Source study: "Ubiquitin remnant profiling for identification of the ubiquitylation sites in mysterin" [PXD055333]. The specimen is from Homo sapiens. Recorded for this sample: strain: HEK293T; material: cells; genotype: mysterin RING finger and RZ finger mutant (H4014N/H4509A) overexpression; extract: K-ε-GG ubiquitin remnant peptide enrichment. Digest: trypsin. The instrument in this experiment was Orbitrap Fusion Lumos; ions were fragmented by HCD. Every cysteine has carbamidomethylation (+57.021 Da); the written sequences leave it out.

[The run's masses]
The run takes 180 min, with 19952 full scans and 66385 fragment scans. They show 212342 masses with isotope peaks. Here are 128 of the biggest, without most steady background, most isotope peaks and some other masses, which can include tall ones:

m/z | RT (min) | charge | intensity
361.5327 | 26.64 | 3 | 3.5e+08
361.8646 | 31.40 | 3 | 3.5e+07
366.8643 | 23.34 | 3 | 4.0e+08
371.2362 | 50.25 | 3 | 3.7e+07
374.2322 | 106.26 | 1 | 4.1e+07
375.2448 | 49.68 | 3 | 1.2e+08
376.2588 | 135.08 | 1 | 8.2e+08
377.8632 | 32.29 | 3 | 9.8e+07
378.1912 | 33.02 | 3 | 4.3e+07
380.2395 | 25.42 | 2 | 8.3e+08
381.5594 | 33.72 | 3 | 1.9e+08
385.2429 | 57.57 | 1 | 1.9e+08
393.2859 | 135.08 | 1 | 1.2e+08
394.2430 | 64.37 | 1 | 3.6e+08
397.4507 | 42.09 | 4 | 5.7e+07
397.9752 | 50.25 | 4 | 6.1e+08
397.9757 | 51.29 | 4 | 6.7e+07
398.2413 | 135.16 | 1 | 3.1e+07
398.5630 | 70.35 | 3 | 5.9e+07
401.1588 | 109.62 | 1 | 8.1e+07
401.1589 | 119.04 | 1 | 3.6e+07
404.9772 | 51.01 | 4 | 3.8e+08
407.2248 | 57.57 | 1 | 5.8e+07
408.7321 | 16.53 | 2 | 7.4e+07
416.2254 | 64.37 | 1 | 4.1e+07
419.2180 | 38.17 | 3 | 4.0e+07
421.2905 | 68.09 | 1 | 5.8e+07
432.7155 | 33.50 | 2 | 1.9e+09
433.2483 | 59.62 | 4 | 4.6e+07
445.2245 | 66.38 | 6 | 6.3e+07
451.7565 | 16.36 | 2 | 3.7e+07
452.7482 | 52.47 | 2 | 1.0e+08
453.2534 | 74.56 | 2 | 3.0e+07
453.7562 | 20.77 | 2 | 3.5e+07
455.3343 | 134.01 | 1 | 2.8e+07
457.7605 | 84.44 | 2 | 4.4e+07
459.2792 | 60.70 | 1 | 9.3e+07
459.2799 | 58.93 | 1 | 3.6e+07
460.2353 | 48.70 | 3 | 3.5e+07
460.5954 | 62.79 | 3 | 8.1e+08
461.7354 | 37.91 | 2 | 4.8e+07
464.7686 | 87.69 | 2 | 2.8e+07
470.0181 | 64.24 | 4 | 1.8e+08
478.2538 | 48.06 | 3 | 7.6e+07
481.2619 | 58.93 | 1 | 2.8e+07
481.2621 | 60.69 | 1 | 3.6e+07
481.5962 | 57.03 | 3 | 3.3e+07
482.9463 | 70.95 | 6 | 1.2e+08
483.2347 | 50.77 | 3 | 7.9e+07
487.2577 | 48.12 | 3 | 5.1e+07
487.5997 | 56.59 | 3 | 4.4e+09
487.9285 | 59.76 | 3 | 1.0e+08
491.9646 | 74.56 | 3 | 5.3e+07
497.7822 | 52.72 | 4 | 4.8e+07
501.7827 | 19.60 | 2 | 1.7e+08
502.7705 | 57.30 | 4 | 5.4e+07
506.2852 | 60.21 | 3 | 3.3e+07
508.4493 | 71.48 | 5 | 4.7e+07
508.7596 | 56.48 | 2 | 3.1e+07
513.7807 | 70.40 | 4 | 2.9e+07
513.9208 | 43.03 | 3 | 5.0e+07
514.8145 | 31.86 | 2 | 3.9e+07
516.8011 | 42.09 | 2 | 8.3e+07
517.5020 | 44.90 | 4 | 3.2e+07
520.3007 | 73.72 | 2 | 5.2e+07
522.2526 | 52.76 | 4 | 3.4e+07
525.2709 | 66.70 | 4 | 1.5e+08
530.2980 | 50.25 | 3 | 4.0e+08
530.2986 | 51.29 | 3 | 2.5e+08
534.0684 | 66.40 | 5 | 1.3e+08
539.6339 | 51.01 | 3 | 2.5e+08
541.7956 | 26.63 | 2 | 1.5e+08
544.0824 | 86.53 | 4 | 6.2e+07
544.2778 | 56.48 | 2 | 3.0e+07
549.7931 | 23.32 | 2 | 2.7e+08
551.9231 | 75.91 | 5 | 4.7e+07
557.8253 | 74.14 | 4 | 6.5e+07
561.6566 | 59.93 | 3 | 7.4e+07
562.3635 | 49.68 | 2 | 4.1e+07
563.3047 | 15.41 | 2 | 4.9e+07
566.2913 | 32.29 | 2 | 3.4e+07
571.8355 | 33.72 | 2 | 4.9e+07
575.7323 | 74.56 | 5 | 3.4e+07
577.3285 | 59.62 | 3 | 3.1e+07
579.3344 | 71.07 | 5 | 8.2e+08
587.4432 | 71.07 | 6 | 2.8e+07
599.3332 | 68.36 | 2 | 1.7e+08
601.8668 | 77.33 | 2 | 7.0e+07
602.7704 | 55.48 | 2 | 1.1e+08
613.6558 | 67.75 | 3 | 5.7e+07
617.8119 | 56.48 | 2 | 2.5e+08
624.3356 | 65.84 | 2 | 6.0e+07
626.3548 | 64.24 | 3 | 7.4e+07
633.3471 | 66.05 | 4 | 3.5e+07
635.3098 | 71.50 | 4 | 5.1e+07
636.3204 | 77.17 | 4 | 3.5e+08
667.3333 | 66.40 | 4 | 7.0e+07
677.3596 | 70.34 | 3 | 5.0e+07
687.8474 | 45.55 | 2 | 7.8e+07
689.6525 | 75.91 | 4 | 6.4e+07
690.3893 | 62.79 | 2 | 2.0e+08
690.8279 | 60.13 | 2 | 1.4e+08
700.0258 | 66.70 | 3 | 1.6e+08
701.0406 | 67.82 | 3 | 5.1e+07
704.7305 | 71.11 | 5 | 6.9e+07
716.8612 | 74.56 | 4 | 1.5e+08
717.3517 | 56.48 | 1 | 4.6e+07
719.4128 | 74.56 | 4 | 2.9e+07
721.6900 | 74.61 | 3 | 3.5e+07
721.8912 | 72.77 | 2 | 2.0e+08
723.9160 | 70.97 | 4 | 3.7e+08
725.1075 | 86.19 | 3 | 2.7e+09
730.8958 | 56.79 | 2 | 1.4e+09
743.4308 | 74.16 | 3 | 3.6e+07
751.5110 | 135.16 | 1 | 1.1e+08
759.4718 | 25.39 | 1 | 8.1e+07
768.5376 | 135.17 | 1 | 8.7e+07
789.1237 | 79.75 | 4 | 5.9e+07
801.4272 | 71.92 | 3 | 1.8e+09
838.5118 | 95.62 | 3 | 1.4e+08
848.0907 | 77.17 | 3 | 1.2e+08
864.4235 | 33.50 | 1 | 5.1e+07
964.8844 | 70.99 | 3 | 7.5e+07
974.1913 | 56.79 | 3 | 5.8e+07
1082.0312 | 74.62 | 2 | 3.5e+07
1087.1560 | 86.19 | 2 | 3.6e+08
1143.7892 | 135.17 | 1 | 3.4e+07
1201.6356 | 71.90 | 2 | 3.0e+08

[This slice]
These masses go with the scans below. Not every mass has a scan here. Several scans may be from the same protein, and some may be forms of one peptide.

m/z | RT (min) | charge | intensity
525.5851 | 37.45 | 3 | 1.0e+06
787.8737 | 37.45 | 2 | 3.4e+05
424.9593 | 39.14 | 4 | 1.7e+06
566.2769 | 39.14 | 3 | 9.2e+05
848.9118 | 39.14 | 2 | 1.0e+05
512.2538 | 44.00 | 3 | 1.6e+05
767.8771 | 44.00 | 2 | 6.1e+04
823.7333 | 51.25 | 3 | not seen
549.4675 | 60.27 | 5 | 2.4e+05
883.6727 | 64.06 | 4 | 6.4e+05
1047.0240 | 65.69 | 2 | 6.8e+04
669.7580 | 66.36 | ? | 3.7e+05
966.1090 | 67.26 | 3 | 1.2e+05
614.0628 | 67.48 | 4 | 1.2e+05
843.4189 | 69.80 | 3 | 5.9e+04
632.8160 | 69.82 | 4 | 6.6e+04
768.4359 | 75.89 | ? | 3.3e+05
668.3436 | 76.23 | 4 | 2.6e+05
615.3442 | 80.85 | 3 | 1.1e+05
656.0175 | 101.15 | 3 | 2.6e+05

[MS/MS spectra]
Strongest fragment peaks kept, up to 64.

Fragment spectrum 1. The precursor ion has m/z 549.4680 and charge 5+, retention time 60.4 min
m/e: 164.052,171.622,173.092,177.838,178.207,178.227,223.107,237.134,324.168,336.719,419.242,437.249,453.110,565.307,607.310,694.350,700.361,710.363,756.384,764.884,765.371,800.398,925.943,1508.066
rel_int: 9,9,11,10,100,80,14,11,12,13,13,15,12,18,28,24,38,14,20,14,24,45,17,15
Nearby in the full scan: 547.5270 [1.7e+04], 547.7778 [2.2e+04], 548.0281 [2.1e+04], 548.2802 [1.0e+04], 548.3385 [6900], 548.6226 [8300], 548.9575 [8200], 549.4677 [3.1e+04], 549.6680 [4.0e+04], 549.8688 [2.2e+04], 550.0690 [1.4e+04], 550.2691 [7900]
Fragment assignments:
ion	m/z
y10 2+	607.310
y12 2+ +SV	700.361
y13 2+ +E	764.884
y14 2+ +A	800.398
b2 +HV	237.134
b3 +S	324.168
b4 +I	437.249
b5 +Q	565.307
b6 +E	694.350
b4-H2O	419.242
Best hit: HVSIQEAESYAESVGAK(gg)HYHTSAK
Reliability: 75%
Close rivals: HVSIQEAESYAESVGAKHYHTSAK(gg) (confidence 10%)
The site of the modification is ambiguous.
Protein: Ras-related protein Rab-21 (RAB21, Q9UL25)

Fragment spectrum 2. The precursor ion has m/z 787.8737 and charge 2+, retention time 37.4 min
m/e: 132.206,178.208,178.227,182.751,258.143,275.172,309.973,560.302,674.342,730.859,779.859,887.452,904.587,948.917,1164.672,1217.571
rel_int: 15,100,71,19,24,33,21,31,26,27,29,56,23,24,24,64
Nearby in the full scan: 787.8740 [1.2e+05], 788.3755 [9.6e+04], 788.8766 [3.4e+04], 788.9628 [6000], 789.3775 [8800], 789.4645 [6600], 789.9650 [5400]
Fragment assignments:
ion	m/z
y2 +QK	275.172
y5 +ADV	560.302
y6 +N	674.342
y8 +NV	887.452
y11 +DNT	1217.571
y2-NH3	258.143
Best hit: DK(gg)DNTNVNADVQK
Reliability: 90%
Protein: E3 ubiquitin-protein ligase MIB1 (MIB1, Q86YT6)

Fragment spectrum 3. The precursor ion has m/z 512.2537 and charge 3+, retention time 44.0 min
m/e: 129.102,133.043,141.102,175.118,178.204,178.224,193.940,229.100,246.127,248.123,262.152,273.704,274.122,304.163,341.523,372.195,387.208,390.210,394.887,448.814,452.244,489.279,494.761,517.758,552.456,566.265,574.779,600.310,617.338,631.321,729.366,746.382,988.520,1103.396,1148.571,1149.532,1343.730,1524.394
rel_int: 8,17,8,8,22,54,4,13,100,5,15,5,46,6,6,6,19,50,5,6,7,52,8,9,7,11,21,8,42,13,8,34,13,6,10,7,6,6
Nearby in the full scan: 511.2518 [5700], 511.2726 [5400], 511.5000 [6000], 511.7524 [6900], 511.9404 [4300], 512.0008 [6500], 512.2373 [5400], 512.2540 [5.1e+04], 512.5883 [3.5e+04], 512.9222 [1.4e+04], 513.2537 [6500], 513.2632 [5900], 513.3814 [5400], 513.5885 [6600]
Fragment assignments:
ion	m/z
y1 +R	175.118
y2 +S	262.152
y3 +Q	390.210
y4 +V	489.279
y5 +Q	617.338
y6 +E	746.382
y7 +K(gg)	988.520
y7 2+	494.761
y8 2+ +C	574.779
y9 2+ +I	631.321
b2 +CL	274.122
b3 +I	387.208
y5-NH3	600.310
y8-NH3 2+	566.265
a1	133.043
a2	246.127
Best hit: CLICK(gg)EQVQSR
Reliability: 99%
Protein: E3 ubiquitin-protein ligase MIB1 (MIB1, Q86YT6)

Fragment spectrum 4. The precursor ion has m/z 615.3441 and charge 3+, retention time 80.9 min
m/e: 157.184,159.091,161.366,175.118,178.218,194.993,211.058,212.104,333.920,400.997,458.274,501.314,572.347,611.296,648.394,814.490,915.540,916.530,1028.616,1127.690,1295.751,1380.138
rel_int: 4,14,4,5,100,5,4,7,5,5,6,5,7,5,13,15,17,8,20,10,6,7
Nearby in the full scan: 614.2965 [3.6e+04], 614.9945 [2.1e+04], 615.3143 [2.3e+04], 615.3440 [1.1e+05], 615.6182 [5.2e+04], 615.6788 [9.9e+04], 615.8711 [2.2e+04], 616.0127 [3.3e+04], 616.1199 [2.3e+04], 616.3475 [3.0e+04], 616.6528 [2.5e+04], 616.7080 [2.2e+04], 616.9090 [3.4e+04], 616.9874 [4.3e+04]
Fragment assignments:
ion	m/z
y1 +R	175.118
y4 +NIV	501.314
y5 +A	572.347
y6 +K(gg)	814.490
y7 +T	915.540
y7 2+	458.274
y8 +L	1028.616
y9 +V	1127.690
y11 2+ +PA	648.394
int. NP	212.104
Imm-W	159.091
Best hit: WTFNPAVLTK(gg)ANIVR
Reliability: 99%
Protein: E3 ubiquitin-protein ligase MIB1 (MIB1, Q86YT6)

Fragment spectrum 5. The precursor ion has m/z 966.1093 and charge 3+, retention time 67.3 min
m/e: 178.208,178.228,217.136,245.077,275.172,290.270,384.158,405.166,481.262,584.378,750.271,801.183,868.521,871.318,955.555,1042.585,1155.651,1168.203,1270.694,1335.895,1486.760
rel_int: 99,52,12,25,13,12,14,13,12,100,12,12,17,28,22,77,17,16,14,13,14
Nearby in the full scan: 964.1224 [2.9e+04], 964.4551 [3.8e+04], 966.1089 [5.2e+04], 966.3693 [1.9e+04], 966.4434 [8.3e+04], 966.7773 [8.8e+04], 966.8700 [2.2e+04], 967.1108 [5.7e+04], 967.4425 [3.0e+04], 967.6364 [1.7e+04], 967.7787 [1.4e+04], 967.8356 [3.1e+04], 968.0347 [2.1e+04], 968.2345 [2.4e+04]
Fragment assignments:
ion	m/z
y2 +QK	275.172
y5 +PVL	584.378
y8 +GNI	868.521
y9 +S	955.555
y10 +S	1042.585
y11 +I	1155.651
y12 +D	1270.694
y14 +TD	1486.760
b3 +IMC	405.166
b15 2+	871.318
a2	217.136
int. ED	245.077
Best hit: IMCCGGK(gg)SSEDATDDISSGNIPVLQK
Reliability: 90%
Protein: E3 ubiquitin-protein ligase MIB1 (MIB1, Q86YT6)

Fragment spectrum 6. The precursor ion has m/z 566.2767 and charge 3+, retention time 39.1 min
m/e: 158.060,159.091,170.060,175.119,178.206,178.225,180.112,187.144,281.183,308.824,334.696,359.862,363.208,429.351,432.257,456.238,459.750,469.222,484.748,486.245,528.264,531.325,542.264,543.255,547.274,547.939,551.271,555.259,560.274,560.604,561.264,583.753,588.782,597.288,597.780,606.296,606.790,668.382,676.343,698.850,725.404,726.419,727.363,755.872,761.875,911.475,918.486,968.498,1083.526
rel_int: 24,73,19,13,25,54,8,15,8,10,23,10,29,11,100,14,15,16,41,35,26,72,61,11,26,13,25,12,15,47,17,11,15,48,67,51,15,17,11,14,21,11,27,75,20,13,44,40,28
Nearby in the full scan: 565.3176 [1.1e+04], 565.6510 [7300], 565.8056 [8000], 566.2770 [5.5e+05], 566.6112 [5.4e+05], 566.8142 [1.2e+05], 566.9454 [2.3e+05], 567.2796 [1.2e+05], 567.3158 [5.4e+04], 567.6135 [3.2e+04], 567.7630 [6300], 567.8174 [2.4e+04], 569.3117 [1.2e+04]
Fragment assignments:
ion	m/z
y1 +R	175.119
y4 +GTV	432.257
y5 +V	531.325
y6 +H	668.382
y6 2+	334.696
y7 +G	725.404
y7 2+	363.208
y9 +GE	911.475
y9 2+	456.238
y10 +G	968.498
y10 2+	484.748
y11 +D	1083.526
y11 2+	542.264
y12 2+ +Q	606.296
y13 2+ +K(gg)	727.363
y14 2+ +G	755.872
b3 +WGK(gg)	486.245
b10 2+	583.753
y12-NH3 2+	597.780
b3-NH3	469.222
b4-NH3	597.288
p-H2O 3+	560.274
p-NH3 3+	560.604
int. GK(gg)QD	543.255
Imm-W	159.091
Best hit: WGK(gg)QDGGEGHVGTVR
Reliability: 99%
Protein: E3 ubiquitin-protein ligase MIB1 (MIB1, Q86YT6)

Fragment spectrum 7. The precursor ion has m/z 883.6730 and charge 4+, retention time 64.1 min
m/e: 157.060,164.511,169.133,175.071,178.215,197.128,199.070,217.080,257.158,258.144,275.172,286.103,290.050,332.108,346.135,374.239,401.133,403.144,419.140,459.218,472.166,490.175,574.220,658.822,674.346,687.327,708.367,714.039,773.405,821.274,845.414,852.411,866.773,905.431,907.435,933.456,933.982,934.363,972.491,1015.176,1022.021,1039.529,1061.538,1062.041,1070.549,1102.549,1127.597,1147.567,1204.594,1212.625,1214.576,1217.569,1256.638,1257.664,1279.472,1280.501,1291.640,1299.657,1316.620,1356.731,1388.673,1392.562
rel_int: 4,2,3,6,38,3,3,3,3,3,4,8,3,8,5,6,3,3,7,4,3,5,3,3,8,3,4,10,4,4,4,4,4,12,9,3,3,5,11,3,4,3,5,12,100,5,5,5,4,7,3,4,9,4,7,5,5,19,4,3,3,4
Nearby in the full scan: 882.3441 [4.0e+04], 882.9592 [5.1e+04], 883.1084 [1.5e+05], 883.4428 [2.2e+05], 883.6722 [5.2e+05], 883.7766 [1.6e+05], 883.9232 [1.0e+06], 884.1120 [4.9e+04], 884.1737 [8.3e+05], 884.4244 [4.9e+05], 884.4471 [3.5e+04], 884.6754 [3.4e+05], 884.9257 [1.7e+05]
Against scan 2, this peptide measures about 1956.93 Da heavier. Recurring here: scan 2's y2, y6 and y11.
Fragment assignments:
ion	m/z
y2 +QK	275.172
y3 +V	374.239
y6 +NAD	674.346
y7 +V	773.405
y10 +NTN	1102.549
y11 +D	1217.569
y16 2+	972.491
y17 2+ +V	1022.021
y18 2+ +P	1070.549
y18 3+	714.039
y21 2+ +GNI	1212.625
y23 2+ +SS	1299.657
y23 3+	866.773
b2 +SS	175.071
b4 +ED	419.140
b5 +A	490.175
b8 +TDD	821.274
b9 +I	934.363
b13	1279.472
b14 +I	1392.562
y2-H2O	257.158
y2-NH3	258.144
y15-NH3 2+	907.435
y18-H2O 2+	1061.538
y18-NH3 2+	1062.041
b2-H2O	157.060
b3-H2O	286.103
b4-H2O	401.133
b5-H2O	472.166
int. PV-CO	169.133
int. PV	197.128
int. SE-H2O	199.070
int. SE	217.080
int. SED	332.108
int. SSGN	346.135
int. SEDA	403.144
Best hit: SSEDATDDISSGNIPVLQKDK(gg)DNTNVNADVQK
Reliability: 55%
Close rivals: SSEDATDDISSGNIPVLQK(gg)DKDNTNVNADVQK (confidence 40%)
The site of the modification is ambiguous.
Protein: E3 ubiquitin-protein ligase MIB1 (MIB1, Q86YT6)

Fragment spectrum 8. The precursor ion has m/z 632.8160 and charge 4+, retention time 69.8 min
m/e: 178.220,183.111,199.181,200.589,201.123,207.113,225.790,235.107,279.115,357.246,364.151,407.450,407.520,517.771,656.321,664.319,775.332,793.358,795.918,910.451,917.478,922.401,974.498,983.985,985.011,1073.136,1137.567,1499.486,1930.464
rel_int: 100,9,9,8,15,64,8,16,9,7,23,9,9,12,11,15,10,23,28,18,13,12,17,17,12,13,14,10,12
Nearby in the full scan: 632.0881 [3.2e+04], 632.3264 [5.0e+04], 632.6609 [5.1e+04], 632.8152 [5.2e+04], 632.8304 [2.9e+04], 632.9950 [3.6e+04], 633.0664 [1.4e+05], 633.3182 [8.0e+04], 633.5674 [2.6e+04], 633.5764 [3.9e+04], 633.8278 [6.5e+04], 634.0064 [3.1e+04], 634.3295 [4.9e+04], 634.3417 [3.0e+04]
Fragment assignments:
ion	m/z
y8	917.478
y9 +G	974.498
y10 +Y	1137.567
y14 2+	795.918
y16 2+ +ND	910.451
y17 2+ +F	983.985
y17 3+	656.321
b2 +SF	235.107
b3 +E	364.151
a2	207.113
Best hit: SFEVVFNDPEKVYGSGEK(gg)VAGR
Reliability: 90%
Protein: Thioredoxin-interacting protein (TXNIP, Q9H3M7)

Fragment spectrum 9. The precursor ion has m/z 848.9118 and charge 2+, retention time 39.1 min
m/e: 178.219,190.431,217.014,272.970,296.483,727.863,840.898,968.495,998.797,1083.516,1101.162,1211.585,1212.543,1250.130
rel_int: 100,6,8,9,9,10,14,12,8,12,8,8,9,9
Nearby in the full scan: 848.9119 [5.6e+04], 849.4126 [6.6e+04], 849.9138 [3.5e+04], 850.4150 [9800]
Fragment assignments:
ion	m/z
y10	968.495
y11 +D	1083.516
y12 +Q	1211.585
Best hit: WGK(gg)QDGGEGHVGTVR
Reliability: 60%
Protein: E3 ubiquitin-protein ligase MIB1 (MIB1, Q86YT6), if the peptide is right

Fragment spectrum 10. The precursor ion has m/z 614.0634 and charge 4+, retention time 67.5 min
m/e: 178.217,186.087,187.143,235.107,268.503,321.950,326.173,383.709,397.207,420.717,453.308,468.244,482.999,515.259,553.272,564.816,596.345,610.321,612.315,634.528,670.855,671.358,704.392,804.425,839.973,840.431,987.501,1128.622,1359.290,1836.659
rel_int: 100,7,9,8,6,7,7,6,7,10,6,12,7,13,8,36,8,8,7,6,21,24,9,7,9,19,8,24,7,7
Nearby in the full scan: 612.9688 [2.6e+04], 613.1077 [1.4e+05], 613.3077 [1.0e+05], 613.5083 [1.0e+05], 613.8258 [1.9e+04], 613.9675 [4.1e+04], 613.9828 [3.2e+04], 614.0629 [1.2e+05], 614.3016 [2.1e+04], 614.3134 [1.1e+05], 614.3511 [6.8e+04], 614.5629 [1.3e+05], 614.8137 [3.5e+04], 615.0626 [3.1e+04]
Fragment assignments:
ion	m/z
y9	1128.622
y9 2+	564.816
y11 2+ +PD	670.855
b4	515.259
b5 +P	612.315
b7 +LD	840.431
b7 2+	420.717
int. PLD	326.173
y11 2+ 13C	671.358
Best hit: K(gg)GQSPLDLCPDPNLCK(gg)ALAK
Reliability: 35%
Close rivals: K(gg)GQSPLDLCPDPNLCKALAK(gg) (confidence 5%)
The site of the modification is ambiguous.
Protein: E3 ubiquitin-protein ligase MIB1 (MIB1, Q86YT6), if the peptide is right

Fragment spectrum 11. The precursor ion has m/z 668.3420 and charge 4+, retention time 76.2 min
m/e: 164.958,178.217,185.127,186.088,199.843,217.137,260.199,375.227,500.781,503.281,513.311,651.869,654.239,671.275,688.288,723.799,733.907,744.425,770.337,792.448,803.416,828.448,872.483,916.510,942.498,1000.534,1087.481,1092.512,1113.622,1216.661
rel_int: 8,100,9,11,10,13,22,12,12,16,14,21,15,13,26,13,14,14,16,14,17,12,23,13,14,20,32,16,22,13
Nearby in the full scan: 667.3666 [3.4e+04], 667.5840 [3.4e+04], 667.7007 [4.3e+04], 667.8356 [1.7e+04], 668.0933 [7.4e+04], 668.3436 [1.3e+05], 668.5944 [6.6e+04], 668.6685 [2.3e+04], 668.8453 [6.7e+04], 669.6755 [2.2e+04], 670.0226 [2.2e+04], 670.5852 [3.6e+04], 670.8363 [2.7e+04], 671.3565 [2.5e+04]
Fragment assignments:
ion	m/z
y2 +IK	260.199
y3 +D	375.227
y4 +Q	503.281
y6 +QL	744.425
y7 +Q	872.483
y8 +Q	1000.534
y8 2+	500.781
y9 +L	1113.622
b6	688.288
b10	1087.481
y11-NH3 2+	733.907
b6-NH3	671.275
b7-NH3	770.337
int. NA	186.088
Best hit: DKDNTNVNADVQK(gg)LQQQLQDIK selected as M+1
Reliability: 75%
Close rivals: DK(gg)DNTNVNADVQKLQQQLQDIK selected as M+1 (confidence 15%)
The site of the modification is ambiguous.
Protein: E3 ubiquitin-protein ligase MIB1 (MIB1, Q86YT6)

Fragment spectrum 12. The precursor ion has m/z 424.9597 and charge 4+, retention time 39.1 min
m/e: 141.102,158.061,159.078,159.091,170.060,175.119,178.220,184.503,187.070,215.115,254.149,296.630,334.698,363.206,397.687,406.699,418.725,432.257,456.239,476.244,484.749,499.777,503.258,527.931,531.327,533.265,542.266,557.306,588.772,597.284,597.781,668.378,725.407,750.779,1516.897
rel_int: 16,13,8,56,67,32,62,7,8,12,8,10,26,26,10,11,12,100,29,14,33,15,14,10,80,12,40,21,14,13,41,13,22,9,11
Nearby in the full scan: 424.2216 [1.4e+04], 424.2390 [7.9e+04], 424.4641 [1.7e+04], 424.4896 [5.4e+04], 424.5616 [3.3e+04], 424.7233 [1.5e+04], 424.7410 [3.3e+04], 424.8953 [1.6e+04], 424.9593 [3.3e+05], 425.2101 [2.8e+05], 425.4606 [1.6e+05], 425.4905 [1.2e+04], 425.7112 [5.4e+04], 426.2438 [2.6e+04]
Same neutral mass as scan 6, in a different charge state and at about the same time. Recurring here: that scan's y5, y6, y6 2+, y7, y7 2+, y9 2+, y10 2+ and y11 2+.
Fragment assignments:
ion	m/z
y1 +R	175.119
y4 +GTV	432.257
y5 +V	531.327
y6 +H	668.378
y6 2+	334.698
y7 +G	725.407
y7 2+	363.206
y9 2+ +GE	456.239
y10 2+ +G	484.749
y11 2+ +D	542.266
y8-H2O 2+	418.725
y10-NH3 2+	476.244
y11-H2O 2+	533.265
y12-NH3 2+	597.781
b4-NH3	597.284
int. GT	159.078
int. GE	187.070
Imm-W	159.091
Best hit: WGK(gg)QDGGEGHVGTVR
Reliability: 99%
Protein: E3 ubiquitin-protein ligase MIB1 (MIB1, Q86YT6)

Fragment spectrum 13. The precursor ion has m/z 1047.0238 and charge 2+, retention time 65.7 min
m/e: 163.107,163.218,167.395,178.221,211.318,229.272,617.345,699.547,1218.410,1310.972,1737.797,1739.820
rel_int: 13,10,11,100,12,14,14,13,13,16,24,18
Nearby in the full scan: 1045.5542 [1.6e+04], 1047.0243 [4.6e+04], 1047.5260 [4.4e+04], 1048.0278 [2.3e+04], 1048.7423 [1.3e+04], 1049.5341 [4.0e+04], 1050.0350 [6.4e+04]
Fragment assignments:
ion	m/z
y5	617.345
y15	1737.797
Best hit: K(gg)LFETQESGDLNEELVK
Reliability: 55%
Protein: E3 ubiquitin-protein ligase MIB1 (MIB1, Q86YT6), if the peptide is right

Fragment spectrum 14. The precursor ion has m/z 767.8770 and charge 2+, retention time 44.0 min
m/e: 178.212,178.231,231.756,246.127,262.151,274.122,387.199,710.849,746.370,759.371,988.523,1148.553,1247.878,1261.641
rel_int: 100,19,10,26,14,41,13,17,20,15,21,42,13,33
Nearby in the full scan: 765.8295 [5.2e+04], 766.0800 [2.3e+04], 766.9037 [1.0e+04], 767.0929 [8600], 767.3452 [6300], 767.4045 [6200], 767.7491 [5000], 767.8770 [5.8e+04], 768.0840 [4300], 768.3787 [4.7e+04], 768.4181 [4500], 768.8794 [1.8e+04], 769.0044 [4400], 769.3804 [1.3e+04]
Same neutral mass as scan 3, at another charge and at about the same time. Recurring here: that scan's b2, b3, y2, y6 and y7.
Fragment assignments:
ion	m/z
y2 +SR	262.151
y6	746.370
y7 +K(gg)	988.523
y8 +C	1148.553
y9 +I	1261.641
b2 +CL	274.122
b3 +I	387.199
a2	246.127
p-NH3 2+	759.371
Best hit: CLICK(gg)EQVQSR
Reliability: 99%
Protein: E3 ubiquitin-protein ligase MIB1 (MIB1, Q86YT6)

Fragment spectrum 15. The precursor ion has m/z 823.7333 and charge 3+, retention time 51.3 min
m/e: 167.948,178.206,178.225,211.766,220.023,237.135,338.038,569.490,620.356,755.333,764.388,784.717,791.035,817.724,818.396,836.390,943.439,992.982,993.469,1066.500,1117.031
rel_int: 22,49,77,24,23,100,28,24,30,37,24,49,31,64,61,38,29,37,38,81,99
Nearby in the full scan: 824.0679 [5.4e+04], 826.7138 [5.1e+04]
Fragment assignments:
ion	m/z
y13 2+	836.390
y15 2+ +VD	943.439
y16 2+ +V	992.982
y17 2+ +F	1066.500
y18 2+ +T	1117.031
b2 +VH	237.135
p-H2O 3+	817.724
Best hit: VHTFVVDCSNREDIYSSAK(gg)K
Reliability: 55%
Close rivals: VHTFVVDCSNREDIYSSAKK(gg) (confidence 30%)
The site of the modification is ambiguous.
Protein: Estradiol 17-beta-dehydrogenase 11 (HSD17B11, Q8NBQ5)

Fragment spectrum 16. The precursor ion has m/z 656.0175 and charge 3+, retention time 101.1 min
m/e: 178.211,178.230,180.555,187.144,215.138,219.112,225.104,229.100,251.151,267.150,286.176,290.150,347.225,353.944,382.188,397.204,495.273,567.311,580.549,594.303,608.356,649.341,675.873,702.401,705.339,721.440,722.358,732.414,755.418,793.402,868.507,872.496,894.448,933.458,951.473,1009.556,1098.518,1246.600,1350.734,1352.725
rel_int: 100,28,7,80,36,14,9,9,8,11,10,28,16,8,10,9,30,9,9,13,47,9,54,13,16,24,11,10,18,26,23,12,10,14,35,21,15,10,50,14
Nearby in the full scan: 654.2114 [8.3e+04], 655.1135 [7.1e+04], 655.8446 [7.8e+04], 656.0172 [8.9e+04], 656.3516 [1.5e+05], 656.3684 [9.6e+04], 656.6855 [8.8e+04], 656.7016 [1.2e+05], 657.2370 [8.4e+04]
Fragment assignments:
ion	m/z
y4	594.303
y5 +Q	722.358
y6 +A	793.402
y6 2+	397.204
y7 +T	894.448
y8 +G	951.473
b4	495.273
b5 +L	608.356
b6 +I	721.440
b7 +F	868.507
y5-NH3	705.339
y8-H2O	933.458
int. PFH	382.188
Best hit: LPFHLIFFGTAQNFWK
Reliability: 99%
Protein: Kinetochore-associated protein 1 (KNTC1, P50748)

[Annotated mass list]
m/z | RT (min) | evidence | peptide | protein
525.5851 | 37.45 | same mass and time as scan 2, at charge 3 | DK(gg)DNTNVNADVQK | MIB1
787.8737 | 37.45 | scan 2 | DK(gg)DNTNVNADVQK | MIB1
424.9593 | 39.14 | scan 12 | WGK(gg)QDGGEGHVGTVR | MIB1
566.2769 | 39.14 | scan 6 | WGK(gg)QDGGEGHVGTVR | MIB1
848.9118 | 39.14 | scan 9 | WGK(gg)QDGGEGHVGTVR (uncertain) | MIB1, if the peptide is right
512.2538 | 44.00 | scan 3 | CLICK(gg)EQVQSR | MIB1
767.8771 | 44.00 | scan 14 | CLICK(gg)EQVQSR | MIB1
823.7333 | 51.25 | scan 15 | VHTFVVDCSNREDIYSSAK(gg)K (site uncertain) | HSD17B11
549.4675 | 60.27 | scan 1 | HVSIQEAESYAESVGAK(gg)HYHTSAK (site uncertain) | RAB21
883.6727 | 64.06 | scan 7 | SSEDATDDISSGNIPVLQKDK(gg)DNTNVNADVQK (site uncertain) | MIB1
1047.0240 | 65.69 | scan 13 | K(gg)LFETQESGDLNEELVK (uncertain) | MIB1, if the peptide is right
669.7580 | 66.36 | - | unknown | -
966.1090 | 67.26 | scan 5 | IMCCGGK(gg)SSEDATDDISSGNIPVLQK | MIB1
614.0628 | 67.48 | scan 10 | K(gg)GQSPLDLCPDPNLCK(gg)ALAK (only a guess) | MIB1, if the peptide is right
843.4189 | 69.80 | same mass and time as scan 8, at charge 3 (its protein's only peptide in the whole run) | SFEVVFNDPEKVYGSGEK(gg)VAGR | TXNIP (rests on one peptide)
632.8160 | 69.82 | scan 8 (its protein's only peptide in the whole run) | SFEVVFNDPEKVYGSGEK(gg)VAGR | TXNIP (rests on one peptide)
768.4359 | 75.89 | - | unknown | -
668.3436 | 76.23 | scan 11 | DKDNTNVNADVQK(gg)LQQQLQDIK selected as M+1 (site uncertain) | MIB1
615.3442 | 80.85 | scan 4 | WTFNPAVLTK(gg)ANIVR | MIB1
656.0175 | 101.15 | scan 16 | LPFHLIFFGTAQNFWK | KNTC1

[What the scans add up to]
- Scans 2, 3, 4, 5, 6, 7, 11, 12 and 14: 7 peptides of E3 ubiquitin-protein ligase MIB1 (MIB1, Q86YT6). These scans cover residues 26-40, 304-318, 850-860 and 911-958 of its 1006 residues. Scans 9, 10 and 13 may belong here too.